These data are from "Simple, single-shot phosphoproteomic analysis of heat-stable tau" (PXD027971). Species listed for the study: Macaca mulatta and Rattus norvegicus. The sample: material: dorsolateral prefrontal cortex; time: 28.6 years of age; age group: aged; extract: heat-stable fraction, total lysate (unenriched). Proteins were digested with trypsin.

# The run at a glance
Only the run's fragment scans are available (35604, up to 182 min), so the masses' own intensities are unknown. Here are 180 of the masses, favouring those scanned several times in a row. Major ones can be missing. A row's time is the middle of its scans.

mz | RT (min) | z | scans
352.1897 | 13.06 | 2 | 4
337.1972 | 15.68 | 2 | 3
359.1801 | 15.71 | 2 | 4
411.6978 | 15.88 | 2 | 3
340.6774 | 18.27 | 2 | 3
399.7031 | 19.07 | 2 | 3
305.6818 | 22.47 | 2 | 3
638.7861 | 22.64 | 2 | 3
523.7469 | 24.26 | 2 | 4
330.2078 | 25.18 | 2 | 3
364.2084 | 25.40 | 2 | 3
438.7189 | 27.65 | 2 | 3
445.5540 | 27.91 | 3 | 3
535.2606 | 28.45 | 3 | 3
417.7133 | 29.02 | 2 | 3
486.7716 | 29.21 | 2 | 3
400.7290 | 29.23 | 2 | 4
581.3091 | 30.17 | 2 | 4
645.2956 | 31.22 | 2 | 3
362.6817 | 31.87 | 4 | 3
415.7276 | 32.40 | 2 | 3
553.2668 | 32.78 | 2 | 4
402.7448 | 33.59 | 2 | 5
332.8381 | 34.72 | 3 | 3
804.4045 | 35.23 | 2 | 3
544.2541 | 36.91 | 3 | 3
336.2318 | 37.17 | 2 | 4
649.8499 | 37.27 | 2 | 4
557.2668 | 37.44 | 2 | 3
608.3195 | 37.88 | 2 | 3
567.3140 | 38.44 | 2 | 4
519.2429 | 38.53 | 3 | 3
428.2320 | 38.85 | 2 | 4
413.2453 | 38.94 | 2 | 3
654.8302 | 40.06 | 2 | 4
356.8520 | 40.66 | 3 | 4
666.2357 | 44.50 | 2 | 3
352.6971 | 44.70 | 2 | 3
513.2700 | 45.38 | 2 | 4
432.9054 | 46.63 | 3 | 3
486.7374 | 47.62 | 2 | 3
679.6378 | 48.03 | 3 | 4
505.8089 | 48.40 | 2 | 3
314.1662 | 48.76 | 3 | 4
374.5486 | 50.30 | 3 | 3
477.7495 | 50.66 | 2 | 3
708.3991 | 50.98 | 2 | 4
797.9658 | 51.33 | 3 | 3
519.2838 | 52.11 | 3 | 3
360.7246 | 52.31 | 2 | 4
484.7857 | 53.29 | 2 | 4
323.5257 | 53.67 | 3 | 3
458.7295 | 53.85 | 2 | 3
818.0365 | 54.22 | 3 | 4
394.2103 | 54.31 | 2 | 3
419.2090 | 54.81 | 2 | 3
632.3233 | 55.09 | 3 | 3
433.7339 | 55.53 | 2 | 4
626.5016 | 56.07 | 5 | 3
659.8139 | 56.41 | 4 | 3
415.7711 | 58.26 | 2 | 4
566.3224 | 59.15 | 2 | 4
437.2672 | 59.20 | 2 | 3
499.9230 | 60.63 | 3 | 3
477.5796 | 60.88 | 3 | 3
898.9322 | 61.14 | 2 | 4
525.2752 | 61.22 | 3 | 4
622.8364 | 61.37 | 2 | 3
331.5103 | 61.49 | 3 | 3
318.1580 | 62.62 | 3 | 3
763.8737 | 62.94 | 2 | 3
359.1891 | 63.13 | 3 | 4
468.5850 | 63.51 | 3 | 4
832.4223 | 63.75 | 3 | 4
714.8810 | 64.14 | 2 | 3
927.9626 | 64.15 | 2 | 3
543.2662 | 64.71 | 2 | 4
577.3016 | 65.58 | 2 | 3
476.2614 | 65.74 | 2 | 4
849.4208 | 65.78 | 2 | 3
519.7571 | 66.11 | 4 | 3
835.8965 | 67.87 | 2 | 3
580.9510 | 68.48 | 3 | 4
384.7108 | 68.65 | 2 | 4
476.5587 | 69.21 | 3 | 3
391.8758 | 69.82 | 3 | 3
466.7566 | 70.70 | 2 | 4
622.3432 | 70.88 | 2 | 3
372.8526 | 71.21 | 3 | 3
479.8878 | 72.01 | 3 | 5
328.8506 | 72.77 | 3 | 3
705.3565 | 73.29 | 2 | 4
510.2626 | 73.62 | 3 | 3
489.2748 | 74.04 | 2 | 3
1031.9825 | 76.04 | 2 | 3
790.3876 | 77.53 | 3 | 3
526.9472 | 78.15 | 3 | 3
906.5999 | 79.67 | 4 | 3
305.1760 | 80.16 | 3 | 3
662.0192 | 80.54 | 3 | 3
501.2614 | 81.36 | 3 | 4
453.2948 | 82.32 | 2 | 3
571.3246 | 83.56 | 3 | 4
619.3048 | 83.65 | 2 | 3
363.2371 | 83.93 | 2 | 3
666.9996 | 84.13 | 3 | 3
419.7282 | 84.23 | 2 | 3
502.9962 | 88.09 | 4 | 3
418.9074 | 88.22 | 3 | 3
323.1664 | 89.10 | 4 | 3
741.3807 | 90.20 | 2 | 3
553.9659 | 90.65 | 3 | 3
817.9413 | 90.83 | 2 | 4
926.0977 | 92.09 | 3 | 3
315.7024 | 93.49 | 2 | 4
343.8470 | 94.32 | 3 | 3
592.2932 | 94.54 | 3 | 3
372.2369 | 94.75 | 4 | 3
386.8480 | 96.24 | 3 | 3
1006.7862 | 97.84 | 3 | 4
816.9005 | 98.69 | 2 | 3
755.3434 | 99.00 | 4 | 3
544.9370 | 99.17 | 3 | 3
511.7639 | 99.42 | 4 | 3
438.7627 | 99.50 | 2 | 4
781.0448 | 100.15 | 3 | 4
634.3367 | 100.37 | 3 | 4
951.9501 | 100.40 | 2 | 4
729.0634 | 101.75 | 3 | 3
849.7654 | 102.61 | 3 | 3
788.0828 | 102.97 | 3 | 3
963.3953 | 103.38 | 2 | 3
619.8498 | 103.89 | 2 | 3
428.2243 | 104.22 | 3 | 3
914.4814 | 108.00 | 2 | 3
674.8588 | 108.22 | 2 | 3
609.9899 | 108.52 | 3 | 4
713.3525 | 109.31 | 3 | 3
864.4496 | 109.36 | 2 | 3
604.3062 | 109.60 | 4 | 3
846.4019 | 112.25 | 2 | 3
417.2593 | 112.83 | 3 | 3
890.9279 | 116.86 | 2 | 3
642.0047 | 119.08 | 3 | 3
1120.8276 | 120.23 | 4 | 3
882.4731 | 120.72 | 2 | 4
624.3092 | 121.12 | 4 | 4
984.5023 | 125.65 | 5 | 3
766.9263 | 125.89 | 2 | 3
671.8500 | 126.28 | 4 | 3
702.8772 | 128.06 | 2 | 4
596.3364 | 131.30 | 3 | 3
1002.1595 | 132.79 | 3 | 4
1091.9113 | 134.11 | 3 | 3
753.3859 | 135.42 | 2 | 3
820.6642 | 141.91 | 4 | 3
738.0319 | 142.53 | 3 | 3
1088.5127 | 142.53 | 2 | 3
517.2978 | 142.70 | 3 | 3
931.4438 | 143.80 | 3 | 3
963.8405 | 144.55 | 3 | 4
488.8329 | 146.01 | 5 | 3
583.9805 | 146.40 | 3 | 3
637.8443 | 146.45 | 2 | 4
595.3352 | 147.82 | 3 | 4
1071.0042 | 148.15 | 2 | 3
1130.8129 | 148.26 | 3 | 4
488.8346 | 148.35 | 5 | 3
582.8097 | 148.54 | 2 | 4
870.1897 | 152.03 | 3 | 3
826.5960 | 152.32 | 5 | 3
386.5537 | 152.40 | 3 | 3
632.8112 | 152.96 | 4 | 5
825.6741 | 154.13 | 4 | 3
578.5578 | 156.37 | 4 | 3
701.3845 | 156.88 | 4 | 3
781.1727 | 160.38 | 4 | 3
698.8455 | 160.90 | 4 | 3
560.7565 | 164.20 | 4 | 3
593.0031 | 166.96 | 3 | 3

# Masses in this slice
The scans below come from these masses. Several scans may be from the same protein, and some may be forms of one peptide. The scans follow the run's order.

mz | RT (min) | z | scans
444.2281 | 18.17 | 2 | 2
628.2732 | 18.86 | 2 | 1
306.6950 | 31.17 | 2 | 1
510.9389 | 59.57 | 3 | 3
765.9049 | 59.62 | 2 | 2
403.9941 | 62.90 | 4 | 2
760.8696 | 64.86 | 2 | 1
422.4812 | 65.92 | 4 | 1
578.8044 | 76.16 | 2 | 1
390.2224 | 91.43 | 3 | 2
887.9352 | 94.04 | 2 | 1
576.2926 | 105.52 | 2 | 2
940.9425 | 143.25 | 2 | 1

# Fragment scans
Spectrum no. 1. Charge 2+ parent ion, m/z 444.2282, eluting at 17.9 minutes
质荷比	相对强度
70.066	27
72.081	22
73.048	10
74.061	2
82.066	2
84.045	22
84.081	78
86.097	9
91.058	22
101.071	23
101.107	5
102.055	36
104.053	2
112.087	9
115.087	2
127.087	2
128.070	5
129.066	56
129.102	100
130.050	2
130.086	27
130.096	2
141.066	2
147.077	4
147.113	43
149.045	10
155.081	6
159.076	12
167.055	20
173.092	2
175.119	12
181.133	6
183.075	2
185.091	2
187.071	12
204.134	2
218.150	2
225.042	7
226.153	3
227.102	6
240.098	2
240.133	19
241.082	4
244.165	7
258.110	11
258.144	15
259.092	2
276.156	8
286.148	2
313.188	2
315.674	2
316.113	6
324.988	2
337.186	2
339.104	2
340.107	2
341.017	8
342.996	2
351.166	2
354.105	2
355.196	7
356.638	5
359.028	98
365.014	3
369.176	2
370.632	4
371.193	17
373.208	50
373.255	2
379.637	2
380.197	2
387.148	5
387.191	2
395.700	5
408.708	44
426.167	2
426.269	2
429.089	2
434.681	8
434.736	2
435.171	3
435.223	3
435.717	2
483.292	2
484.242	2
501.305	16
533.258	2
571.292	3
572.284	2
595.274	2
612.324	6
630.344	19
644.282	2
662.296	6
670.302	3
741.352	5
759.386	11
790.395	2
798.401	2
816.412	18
Interpreted peaks: 129.102 y1-H2O; 84.081 Imm-K-NH3; 129.066 b2; 373.208 y3; 408.708 y7 2+; 147.113 y1; 102.055 Imm-E; 130.086 y1-NH3; 70.066 Imm-P; 101.071 a2; 84.045 Imm-E-H2O; 630.344 y5; 816.412 y7; 371.193 y6-H2O 2+; 501.305 y4; 258.144 y2-H2O; 258.110 b3; 759.386 y6; 276.156 y2; 355.196 y3-H2O; 316.113 internal GEE; 101.107 Imm-K; 387.148 b4; 435.223 prec-H2O 2+; 240.098 b3-H2O; 380.197 y6 2+; 798.401 y7-H2O; 483.292 y4-H2O; 315.674 y5 2+; 484.242 internal EEKP; 595.274 b6-NH3; 435.717 prec-NH3 2+
Match: AGEEKPEK - very strong
From: PEST proteolytic signal-containing nuclear protein (PCNP, F6R4G2)

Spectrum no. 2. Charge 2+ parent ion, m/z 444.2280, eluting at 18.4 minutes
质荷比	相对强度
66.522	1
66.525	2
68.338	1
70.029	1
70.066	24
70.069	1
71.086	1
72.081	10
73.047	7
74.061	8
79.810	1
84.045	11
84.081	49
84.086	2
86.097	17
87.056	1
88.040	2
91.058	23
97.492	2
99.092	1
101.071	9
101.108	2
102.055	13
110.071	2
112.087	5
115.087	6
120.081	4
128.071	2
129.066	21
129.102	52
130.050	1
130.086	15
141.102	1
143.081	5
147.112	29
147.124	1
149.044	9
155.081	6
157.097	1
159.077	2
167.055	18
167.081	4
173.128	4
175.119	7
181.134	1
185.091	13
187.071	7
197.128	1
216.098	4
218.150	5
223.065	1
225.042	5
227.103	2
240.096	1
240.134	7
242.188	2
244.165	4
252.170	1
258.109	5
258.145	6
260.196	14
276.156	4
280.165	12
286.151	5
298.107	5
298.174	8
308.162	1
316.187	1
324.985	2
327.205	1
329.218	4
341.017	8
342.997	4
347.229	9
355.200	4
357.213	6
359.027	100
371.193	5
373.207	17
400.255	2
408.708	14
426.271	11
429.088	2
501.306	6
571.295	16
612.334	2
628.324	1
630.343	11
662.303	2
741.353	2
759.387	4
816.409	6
Same precursor as scan 1. The peaks in common include scan 1's y1, y2, y3, y4, y5, y6, y7 and y7 2+.
Interpreted peaks: 129.102 y1-H2O; 84.081 Imm-K-NH3; 147.112 y1; 70.066 Imm-P; 129.066 b2; 373.207 y3; 130.086 y1-NH3; 408.708 y7 2+; 102.055 Imm-E; 84.045 Imm-E-H2O; 630.343 y5; 101.071 a2; 501.306 y4; 258.145 y2-H2O; 816.409 y7; 258.109 b3; 371.193 y6-H2O 2+; 759.387 y6; 355.200 y3-H2O; 276.156 y2; 101.108 Imm-K; 612.334 y5-H2O; 240.096 b3-H2O
Match: AGEEKPEK - very strong
From: PEST proteolytic signal-containing nuclear protein (PCNP, F6R4G2)

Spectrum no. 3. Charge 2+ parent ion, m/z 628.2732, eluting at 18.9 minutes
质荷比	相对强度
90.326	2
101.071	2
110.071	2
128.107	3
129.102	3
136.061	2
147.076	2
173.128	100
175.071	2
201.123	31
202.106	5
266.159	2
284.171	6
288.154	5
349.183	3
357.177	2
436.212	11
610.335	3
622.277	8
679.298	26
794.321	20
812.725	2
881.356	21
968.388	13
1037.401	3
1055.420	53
Interpreted peaks: 173.128 a2; 1055.420 y11; 201.123 b2; 679.298 y7; 881.356 y9; 794.321 y8; 968.388 y10; 436.212 y4; 622.277 y6; 288.154 b3; 1037.401 y11-H2O; 349.183 y3; 147.076 internal SS-CO; 175.071 internal SS; 357.177 b4-H2O
Match: TVSSSN[Deamidated]GGESSSR - very strong
From: PEST proteolytic signal-containing nuclear protein (PCNP, F6R4G2)

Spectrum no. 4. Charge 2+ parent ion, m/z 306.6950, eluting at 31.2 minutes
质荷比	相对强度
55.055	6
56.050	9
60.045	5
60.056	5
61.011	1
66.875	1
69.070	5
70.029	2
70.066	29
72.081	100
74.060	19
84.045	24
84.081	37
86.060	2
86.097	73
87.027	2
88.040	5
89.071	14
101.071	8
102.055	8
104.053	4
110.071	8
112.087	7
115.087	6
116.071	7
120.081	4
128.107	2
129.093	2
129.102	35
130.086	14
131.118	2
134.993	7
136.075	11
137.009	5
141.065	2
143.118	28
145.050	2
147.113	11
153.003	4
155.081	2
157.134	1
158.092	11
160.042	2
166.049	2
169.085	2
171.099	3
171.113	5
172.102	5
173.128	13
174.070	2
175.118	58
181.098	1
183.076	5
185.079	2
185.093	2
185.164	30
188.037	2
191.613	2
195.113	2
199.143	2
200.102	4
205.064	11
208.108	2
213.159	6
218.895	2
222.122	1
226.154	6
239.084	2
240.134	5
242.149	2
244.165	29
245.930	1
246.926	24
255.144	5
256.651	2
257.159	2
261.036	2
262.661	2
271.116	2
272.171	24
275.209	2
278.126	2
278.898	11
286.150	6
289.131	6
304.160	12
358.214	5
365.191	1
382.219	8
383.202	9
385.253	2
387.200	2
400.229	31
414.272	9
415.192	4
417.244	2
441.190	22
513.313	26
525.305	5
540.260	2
Interpreted peaks: none
Match: unassigned

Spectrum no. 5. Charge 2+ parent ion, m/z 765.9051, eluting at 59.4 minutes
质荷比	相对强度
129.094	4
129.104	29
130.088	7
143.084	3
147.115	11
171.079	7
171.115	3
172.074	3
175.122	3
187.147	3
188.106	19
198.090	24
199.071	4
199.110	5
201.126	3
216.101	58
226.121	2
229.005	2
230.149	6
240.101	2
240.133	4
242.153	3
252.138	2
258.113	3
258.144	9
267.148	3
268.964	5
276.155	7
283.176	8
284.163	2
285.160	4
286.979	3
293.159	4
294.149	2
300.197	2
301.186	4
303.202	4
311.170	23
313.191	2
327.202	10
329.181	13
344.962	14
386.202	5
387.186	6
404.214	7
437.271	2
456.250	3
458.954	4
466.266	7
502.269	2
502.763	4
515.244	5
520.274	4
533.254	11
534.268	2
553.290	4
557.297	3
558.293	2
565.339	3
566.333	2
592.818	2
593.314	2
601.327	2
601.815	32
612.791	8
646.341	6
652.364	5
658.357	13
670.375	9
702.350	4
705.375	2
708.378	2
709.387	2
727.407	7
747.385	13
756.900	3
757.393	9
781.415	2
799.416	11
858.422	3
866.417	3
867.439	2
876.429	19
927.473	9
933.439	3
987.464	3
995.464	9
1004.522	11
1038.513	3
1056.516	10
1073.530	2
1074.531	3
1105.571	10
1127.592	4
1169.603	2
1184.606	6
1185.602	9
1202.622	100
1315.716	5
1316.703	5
Interpreted peaks: 1202.622 y10; 216.101 b2; 601.815 y10 2+; 198.090 b2-H2O; 311.170 b3-H2O; 188.106 a2; 876.429 y7; 329.181 b3; 747.385 y6; 658.357 y11 2+; 1004.522 y8; 533.254 y4; 147.115 y1; 1105.571 y9; 327.202 internal PTK; 1185.602 y10-NH3; 258.144 y2-H2O; 670.375 internal PTKETI; 757.393 prec-NH3 2+; 130.088 y1-NH3; 404.214 y3; 276.155 y2; 1184.606 y10-H2O; 387.186 y3-NH3; 646.341 y5; 230.149 internal TK; 1315.716 y11; 386.202 y3-H2O; 515.244 y4-H2O; 502.763 y8 2+; 553.290 y9 2+; 199.071 b2-NH3; 1127.592 b10; 301.186 a3; 756.900 prec-H2O 2+; 858.422 y7-H2O
Match: NTLPTKETIEQEK - very strong
From: Thymosin beta-10 (Tmsb10, P63312, Rattus norvegicus)

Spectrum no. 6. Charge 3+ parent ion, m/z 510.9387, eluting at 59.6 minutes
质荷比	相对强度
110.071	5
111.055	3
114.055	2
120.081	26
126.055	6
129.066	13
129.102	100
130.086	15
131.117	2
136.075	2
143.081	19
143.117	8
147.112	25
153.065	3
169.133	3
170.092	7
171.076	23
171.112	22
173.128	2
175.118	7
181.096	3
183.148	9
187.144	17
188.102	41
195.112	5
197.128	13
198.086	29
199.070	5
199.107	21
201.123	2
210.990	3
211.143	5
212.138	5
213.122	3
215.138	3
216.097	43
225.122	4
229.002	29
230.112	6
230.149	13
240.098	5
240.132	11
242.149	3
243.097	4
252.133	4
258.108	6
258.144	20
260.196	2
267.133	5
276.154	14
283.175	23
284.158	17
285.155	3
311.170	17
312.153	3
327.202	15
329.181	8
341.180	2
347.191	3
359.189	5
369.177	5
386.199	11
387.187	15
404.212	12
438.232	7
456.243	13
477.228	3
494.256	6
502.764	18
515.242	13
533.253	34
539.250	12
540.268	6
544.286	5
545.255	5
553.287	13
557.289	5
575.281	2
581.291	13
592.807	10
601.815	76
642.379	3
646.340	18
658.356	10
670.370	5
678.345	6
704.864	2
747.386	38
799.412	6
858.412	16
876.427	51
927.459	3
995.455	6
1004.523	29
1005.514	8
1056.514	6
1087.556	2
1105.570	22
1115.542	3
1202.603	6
The same neutral mass as scan 5, at another charge and at about the same time. Shared peaks include scan 5's y6, y7, y8, y8 2+, y9, y9 2+, y10 2+ and y11 2+.
Interpreted peaks: 129.102 y1-H2O; 601.815 y10 2+; 876.427 y7; 216.097 b2; 188.102 a2; 747.386 y6; 533.253 y4; 198.086 b2-H2O; 1004.523 y8; 147.112 y1; 1105.570 y9; 171.112 internal PT-CO; 199.107 internal PT; 258.144 y2-H2O; 646.340 y5; 502.764 y8 2+; 311.170 b3-H2O; 187.144 internal TL-CO; 858.412 y7-H2O; 387.187 y3-NH3; 130.086 y1-NH3; 327.202 internal PTK; 276.154 y2; 553.287 y9 2+; 515.242 y4-H2O; 197.128 internal TL-H2O; 456.243 internal PTKE; 230.149 internal TK; 404.212 y3; 386.199 y3-H2O; 592.807 y10-H2O 2+; 658.356 y11 2+; 183.148 internal LP-CO; 329.181 b3; 230.112 internal EQ-CO; 258.108 internal EQ; 494.256 y8-NH3 2+; 240.098 internal EQ-H2O; 557.289 internal PTKET; 544.286 y9-H2O 2+; 199.070 b2-NH3; 359.189 internal TKE; 267.133 y4 2+; 670.370 internal PTKETI; 211.143 internal LP; 212.138 internal TK-H2O; 312.153 b3-NH3; 215.138 internal TL; 181.096 internal PT-H2O; 1087.556 y9-H2O; 341.180 internal TKE-H2O
Match: NTLPTKETIEQEK - very strong
From: Thymosin beta-10 (Tmsb10, P63312, Rattus norvegicus)

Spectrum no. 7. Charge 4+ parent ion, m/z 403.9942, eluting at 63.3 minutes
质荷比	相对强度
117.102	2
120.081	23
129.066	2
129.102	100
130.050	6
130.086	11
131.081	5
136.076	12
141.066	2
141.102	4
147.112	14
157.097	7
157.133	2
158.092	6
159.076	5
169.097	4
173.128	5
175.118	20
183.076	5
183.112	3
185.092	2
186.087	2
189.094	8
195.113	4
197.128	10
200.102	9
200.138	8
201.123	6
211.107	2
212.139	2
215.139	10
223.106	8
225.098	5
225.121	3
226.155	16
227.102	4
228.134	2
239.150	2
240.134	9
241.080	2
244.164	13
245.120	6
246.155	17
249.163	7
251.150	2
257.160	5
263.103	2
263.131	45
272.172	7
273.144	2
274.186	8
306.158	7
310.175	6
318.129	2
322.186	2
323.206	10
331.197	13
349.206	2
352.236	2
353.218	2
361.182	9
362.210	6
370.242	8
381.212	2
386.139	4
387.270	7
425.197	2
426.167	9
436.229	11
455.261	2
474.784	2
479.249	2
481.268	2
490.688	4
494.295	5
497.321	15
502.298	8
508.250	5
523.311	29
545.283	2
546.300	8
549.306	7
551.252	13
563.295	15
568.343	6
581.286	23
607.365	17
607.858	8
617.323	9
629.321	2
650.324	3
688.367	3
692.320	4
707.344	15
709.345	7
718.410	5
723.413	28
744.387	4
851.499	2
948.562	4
Interpreted peaks: none
Match: unidentified

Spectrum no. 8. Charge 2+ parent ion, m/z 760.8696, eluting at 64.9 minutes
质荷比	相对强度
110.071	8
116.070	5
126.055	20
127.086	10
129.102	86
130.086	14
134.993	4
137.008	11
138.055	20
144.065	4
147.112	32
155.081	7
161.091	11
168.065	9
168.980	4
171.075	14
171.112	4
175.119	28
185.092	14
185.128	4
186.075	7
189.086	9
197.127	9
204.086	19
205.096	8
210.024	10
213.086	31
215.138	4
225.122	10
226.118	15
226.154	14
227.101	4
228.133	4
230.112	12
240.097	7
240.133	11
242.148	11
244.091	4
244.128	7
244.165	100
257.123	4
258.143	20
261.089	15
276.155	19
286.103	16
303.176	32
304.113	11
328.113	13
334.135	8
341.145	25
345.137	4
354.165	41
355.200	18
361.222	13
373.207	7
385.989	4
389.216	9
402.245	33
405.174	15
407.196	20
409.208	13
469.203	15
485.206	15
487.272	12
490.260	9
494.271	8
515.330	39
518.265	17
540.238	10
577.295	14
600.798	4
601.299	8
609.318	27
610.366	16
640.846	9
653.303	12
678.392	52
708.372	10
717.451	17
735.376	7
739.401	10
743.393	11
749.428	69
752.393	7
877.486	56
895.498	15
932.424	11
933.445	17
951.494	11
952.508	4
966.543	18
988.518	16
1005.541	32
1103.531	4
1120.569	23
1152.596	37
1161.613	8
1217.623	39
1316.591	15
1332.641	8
Interpreted peaks: 749.428 y6; 877.486 y7; 678.392 y5; 515.330 y4; 1217.623 y10; 402.245 y3; 1005.541 y8; 303.176 y2; 175.119 y1; 609.318 y10 2+; 341.145 internal PDQ; 1120.569 y9; 988.518 y8-NH3; 286.103 b3-H2O; 469.203 internal PDQQ; 171.075 b2-H2O; 328.113 internal DPD; 304.113 b3; 161.091 a2; 540.238 internal PDQQA; 189.086 b2; 1332.641 y11; 1103.531 y9-NH3; 600.798 y10-NH3 2+
Match: TSDPDQQAYLVQR - very strong
From: Optineurin (OPTN, Q861Q8)

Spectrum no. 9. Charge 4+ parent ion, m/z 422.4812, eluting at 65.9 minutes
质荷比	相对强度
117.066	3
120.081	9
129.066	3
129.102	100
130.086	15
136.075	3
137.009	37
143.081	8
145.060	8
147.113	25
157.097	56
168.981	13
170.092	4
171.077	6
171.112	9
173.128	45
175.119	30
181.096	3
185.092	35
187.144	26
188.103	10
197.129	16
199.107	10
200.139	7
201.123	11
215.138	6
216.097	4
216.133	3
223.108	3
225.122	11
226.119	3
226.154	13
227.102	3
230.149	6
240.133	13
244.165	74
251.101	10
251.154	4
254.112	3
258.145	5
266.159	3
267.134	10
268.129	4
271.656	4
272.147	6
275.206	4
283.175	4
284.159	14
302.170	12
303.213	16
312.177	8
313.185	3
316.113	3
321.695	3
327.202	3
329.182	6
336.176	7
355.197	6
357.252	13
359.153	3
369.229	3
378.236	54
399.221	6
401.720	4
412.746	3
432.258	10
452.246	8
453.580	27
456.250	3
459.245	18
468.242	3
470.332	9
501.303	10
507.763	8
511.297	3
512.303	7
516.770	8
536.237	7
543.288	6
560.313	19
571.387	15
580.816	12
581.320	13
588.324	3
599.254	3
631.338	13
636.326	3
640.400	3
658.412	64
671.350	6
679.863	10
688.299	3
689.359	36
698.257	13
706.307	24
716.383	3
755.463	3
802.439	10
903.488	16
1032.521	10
Against scan 5, this peptide measures about 156.10 Da heavier. Shared peaks include that scan's b2 and b3. Moved by the same mass: that scan's y1 to 303.213 (y2 here), y2 to 432.258 (y3 here), y3 to 560.313 (y4 here), y4 to 689.359 (y5 here), y5 to 802.439 (y6 here).
Interpreted peaks: 689.359 y5; 175.119 y1; 453.580 y11 3+; 560.313 y4; 303.213 y2; 903.488 y7; 631.338 y10 2+; 581.320 y9 2+ isotope; 580.816 y9 2+; 1032.521 y8; 432.258 y3; 802.439 y6; 188.103 a2; 679.863 y11 2+; 516.770 y8 2+; 452.246 y7 2+; 507.763 y8-H2O 2+; 336.176 y5-H2O 2+; 272.147 y4-NH3 2+; 329.182 b3; 671.350 y5-H2O; 543.288 y4-NH3; 401.720 y6 2+; 216.097 b2; 271.656 y4-H2O 2+; 327.202 internal PTK
Match: NTLPTKETIEQEKR - very strong
From: Thymosin beta-10 (Tmsb10, P63312, Rattus norvegicus)

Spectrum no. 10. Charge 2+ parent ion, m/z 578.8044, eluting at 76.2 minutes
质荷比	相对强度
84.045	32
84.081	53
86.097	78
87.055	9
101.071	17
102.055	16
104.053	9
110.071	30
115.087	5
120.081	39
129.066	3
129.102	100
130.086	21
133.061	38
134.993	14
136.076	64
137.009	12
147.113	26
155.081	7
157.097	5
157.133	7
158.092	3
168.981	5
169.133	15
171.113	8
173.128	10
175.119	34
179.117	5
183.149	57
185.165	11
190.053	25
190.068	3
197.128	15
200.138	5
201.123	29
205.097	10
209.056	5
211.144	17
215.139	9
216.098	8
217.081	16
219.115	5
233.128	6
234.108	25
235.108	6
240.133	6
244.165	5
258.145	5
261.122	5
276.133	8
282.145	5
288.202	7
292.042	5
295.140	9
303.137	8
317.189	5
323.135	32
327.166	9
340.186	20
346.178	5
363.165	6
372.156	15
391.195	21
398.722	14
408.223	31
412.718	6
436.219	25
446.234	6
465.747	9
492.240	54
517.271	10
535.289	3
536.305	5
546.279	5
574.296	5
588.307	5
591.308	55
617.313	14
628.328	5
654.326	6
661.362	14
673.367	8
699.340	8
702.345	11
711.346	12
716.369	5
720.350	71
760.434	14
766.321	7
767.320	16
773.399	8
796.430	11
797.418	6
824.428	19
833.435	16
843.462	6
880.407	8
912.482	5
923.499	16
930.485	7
Interpreted peaks: none
Match: unknown

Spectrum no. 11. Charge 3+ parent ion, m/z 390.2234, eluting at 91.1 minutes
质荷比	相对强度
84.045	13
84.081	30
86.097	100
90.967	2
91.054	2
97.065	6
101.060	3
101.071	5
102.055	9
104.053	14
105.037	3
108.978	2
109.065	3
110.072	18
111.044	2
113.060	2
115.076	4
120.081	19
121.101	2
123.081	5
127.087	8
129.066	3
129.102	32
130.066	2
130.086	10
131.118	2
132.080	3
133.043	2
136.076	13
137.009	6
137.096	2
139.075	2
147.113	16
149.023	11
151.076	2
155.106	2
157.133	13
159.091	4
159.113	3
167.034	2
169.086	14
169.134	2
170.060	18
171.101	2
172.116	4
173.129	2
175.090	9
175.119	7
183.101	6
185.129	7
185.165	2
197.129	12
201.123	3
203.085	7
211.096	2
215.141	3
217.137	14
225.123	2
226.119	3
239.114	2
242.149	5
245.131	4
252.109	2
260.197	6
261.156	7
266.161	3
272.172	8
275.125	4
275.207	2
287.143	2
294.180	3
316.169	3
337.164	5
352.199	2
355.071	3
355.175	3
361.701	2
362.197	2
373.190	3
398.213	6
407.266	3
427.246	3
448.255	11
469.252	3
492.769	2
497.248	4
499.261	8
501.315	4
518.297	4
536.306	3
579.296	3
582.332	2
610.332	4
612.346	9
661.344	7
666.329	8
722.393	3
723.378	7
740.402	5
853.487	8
Interpreted peaks: 86.097 Imm-L/I; 129.102 y1-H2O; 84.081 Imm-K-NH3; 110.072 Imm-H; 147.113 y1; 104.053 Imm-M; 157.133 a2; 84.045 Imm-Q-NH3; 130.086 y1-NH3; 612.346 y5; 499.261 y4; 853.487 y7; 261.156 y2; 723.378 y6-NH3; 185.129 b2; 398.213 y3; 101.071 Imm-Q; 740.402 y6; 427.246 y7 2+; 316.169 b3; 722.393 y6-H2O; 373.190 internal MLQ; 361.701 y6-H2O 2+; 362.197 y6-NH3 2+; 492.769 y8 2+; 352.199 internal LTH
Match: LAMLQLTHNK - very strong
From: Optineurin (OPTN, Q861Q8)

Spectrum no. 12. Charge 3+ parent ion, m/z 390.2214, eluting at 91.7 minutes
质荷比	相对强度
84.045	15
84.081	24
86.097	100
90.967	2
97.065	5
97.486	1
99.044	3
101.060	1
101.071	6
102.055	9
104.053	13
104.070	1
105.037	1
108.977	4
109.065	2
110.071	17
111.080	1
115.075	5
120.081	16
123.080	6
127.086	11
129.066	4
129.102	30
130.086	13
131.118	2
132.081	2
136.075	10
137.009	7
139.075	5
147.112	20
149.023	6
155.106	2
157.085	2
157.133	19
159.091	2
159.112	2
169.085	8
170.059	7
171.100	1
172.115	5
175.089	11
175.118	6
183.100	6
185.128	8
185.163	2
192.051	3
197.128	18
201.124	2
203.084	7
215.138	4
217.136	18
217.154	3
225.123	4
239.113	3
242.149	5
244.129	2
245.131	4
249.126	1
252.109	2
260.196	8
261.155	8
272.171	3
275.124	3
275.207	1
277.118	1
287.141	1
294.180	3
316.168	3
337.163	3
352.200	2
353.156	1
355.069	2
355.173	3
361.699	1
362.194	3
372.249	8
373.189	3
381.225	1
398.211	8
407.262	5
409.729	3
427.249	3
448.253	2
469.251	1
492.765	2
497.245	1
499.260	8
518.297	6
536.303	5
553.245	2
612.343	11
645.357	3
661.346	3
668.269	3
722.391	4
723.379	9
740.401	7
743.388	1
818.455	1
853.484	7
The same precursor as scan 11. Shared peaks include scan 11's y2, y3, y4, y5, y6, y7, y7 2+ and y8 2+.
Interpreted peaks: 86.097 Imm-L/I; 129.102 y1-H2O; 84.081 Imm-K-NH3; 147.112 y1; 157.133 a2; 197.128 internal LT-H2O; 217.136 internal ML-CO; 110.071 Imm-H; 84.045 Imm-Q-NH3; 104.053 Imm-M; 130.086 y1-NH3; 175.089 internal AM-CO; 612.343 y5; 723.379 y6-NH3; 499.260 y4; 398.211 y3; 261.155 y2; 185.128 b2; 853.484 y7; 203.084 internal AM; 740.401 y6; 101.071 Imm-Q; 242.149 internal LQ; 245.131 internal ML; 722.391 y6-H2O; 215.138 internal LT; 362.194 y6-NH3 2+; 239.113 internal TH; 373.189 internal MLQ; 427.249 y7 2+; 316.168 b3; 252.109 internal HN; 492.765 y8 2+; 244.129 y2-NH3; 361.699 y6-H2O 2+; 353.156 internal THN
Match: LAMLQLTHNK - very strong
From: Optineurin (OPTN, Q861Q8)

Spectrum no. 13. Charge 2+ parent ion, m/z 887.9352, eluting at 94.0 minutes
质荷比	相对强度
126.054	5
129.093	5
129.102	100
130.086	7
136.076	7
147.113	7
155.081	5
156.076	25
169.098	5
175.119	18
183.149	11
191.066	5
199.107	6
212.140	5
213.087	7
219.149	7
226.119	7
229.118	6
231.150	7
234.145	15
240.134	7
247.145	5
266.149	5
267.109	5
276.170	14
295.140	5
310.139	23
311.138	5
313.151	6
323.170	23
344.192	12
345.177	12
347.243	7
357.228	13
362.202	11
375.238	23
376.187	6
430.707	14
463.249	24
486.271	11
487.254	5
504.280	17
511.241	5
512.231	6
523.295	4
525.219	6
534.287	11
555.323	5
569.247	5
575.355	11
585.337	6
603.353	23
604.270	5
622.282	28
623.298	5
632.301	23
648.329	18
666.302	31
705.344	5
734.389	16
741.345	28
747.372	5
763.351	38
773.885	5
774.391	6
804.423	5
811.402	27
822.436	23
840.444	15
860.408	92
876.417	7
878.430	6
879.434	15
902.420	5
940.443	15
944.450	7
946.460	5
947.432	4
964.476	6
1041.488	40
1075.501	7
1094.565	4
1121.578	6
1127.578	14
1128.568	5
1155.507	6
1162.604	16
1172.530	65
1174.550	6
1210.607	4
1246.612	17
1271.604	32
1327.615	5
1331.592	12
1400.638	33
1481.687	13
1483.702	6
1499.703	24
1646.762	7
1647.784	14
Interpreted peaks: 129.102 y1-H2O; 1172.530 y10; 1041.488 y9; 1400.638 y12; 1271.604 y11; 741.345 y13-H2O 2+; 811.402 y7; 463.249 y4; 1499.703 y13; 603.353 b5; 375.238 b3; 648.329 y6; 504.280 b4; 734.389 b6; 879.434 prec-NH3 2+; 940.443 y8; 234.145 y2; 276.170 b2; 357.228 b3-H2O; 1481.687 y13-H2O; 344.192 y3-H2O; 345.177 y3-NH3; 362.202 y3; 486.271 b4-H2O; 575.355 a5; 534.287 y5; 136.076 Imm-Y; 347.243 a3; 130.086 y1-NH3; 1646.762 y14; 147.113 y1; 219.149 internal FV-CO; 229.118 internal VE; 376.187 internal FVE; 585.337 b5-H2O; 1155.507 y10-NH3; 964.476 b8; 512.231 y9-H2O 2+; 946.460 b8-H2O; 247.145 internal FV; 487.254 b4-NH3
Match: KFVEVMTEYNATQSK - very strong
From: Syntaxin-1B (Stx1b, P61265, Rattus norvegicus)

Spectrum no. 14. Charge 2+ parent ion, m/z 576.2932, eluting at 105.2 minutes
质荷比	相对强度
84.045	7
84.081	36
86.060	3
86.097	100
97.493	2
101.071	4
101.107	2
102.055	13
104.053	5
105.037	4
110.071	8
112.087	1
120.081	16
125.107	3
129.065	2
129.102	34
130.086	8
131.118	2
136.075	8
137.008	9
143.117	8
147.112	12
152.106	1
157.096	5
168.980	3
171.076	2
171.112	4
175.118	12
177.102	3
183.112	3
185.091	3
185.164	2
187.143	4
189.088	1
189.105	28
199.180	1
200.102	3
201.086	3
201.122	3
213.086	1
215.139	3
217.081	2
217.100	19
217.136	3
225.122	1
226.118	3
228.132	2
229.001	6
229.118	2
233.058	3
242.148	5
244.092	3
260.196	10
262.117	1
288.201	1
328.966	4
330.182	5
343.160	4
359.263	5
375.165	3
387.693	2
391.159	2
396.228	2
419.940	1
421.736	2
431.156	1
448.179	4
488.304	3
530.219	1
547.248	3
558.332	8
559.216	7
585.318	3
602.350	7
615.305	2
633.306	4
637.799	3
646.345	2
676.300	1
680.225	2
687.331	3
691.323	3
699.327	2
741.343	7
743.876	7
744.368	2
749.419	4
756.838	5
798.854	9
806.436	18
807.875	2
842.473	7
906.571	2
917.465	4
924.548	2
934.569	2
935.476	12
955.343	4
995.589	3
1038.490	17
Interpreted peaks: 86.097 Imm-L/I; 84.081 Imm-K-NH3; 129.102 y1-H2O; 189.105 a2; 217.100 b2; 806.436 y7; 1038.490 y9; 120.081 Imm-F; 102.055 Imm-E; 147.112 y1; 935.476 y8; 260.196 y2; 130.086 y1-NH3; 84.045 Imm-E-H2O; 602.350 y5; 359.263 y3; 749.419 y6; 448.179 internal EGFN; 343.160 internal NEV; 917.465 y8-H2O; 233.058 internal CE; 201.122 internal EV-CO; 488.304 y4; 585.318 y5-NH3; 244.092 internal NE; 391.159 internal FNE; 101.107 Imm-K; 229.118 internal EV; 262.117 internal FN
Match: LCEGFNEVLK - very strong
From: Coiled-coil-helix-coiled-coil-helix domain containing 2 (CHCHD2, I0FSA2)

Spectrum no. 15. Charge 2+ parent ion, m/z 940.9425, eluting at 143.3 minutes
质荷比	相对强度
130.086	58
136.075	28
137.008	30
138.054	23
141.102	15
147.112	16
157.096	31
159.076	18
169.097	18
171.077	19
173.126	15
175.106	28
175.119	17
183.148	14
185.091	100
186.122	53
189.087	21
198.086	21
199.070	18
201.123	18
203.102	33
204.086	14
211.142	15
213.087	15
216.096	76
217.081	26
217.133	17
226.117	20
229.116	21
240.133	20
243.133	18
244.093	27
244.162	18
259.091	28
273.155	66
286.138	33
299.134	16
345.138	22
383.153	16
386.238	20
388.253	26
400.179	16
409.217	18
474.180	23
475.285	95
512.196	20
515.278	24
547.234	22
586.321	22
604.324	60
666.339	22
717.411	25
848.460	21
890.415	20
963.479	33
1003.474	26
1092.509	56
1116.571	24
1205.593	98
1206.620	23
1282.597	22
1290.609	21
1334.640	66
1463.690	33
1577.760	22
Interpreted peaks: 185.091 b2-H2O; 1205.593 y11; 475.285 y5; 216.096 internal TN; 273.155 internal SGK; 1334.640 y12; 604.324 y6; 1092.509 y10; 186.122 internal GK; 286.138 b3-H2O; 203.102 b2; 1463.690 y13; 963.479 y9; 259.091 internal EE; 175.106 a2; 244.093 internal NE; 217.081 internal ES; 388.253 y4; 717.411 y7; 474.180 internal TNEE; 586.321 y6-H2O; 547.234 b5; 345.138 internal TNE; 189.087 internal ES-CO; 198.086 internal TN-H2O; 848.460 y8; 386.238 internal SGKL; 890.415 y16 2+; 243.133 internal EL; 199.070 internal ES-H2O; 400.179 b4-H2O
Match: TTTNEELEDMLESGKLA - very strong
From: Syntaxin-1B (Stx1b, P61265, Rattus norvegicus)

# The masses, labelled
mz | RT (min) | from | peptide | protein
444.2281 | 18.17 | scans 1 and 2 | AGEEKPEK | PCNP
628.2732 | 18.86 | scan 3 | TVSSSN[Deamidated]GGESSSR | PCNP
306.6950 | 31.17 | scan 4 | unknown | -
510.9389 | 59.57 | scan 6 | NTLPTKETIEQEK | Tmsb10
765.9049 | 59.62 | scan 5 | NTLPTKETIEQEK | Tmsb10
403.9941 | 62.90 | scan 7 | unknown | -
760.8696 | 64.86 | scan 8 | TSDPDQQAYLVQR | OPTN
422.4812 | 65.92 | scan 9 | NTLPTKETIEQEKR | Tmsb10
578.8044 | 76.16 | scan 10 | unknown | -
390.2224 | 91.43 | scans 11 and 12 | LAMLQLTHNK | OPTN
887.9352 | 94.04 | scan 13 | KFVEVMTEYNATQSK | Stx1b
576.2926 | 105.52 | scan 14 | LCEGFNEVLK | CHCHD2
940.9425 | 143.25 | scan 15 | TTTNEELEDMLESGKLA | Stx1b

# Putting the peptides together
- Scans 1, 2 and 3: 2 peptides of PEST proteolytic signal-containing nuclear protein (PCNP, F6R4G2). These scans cover residues 6-13 and 35-47 of its 178 residues.
- Scans 5, 6 and 9: 2 peptides of Thymosin beta-10 (Tmsb10, P63312, Rattus norvegicus). These scans cover residues 27-40 of its 44 residues.
- Scans 8, 11 and 12: 2 peptides of Optineurin (OPTN, Q861Q8). These scans cover residues 380-389 and 519-531 of its 571 residues.
- Scans 13 and 15: 2 peptides of Syntaxin-1B (Stx1b, P61265, Rattus norvegicus). These scans cover residues 125-139 and 158-174 of its 288 residues.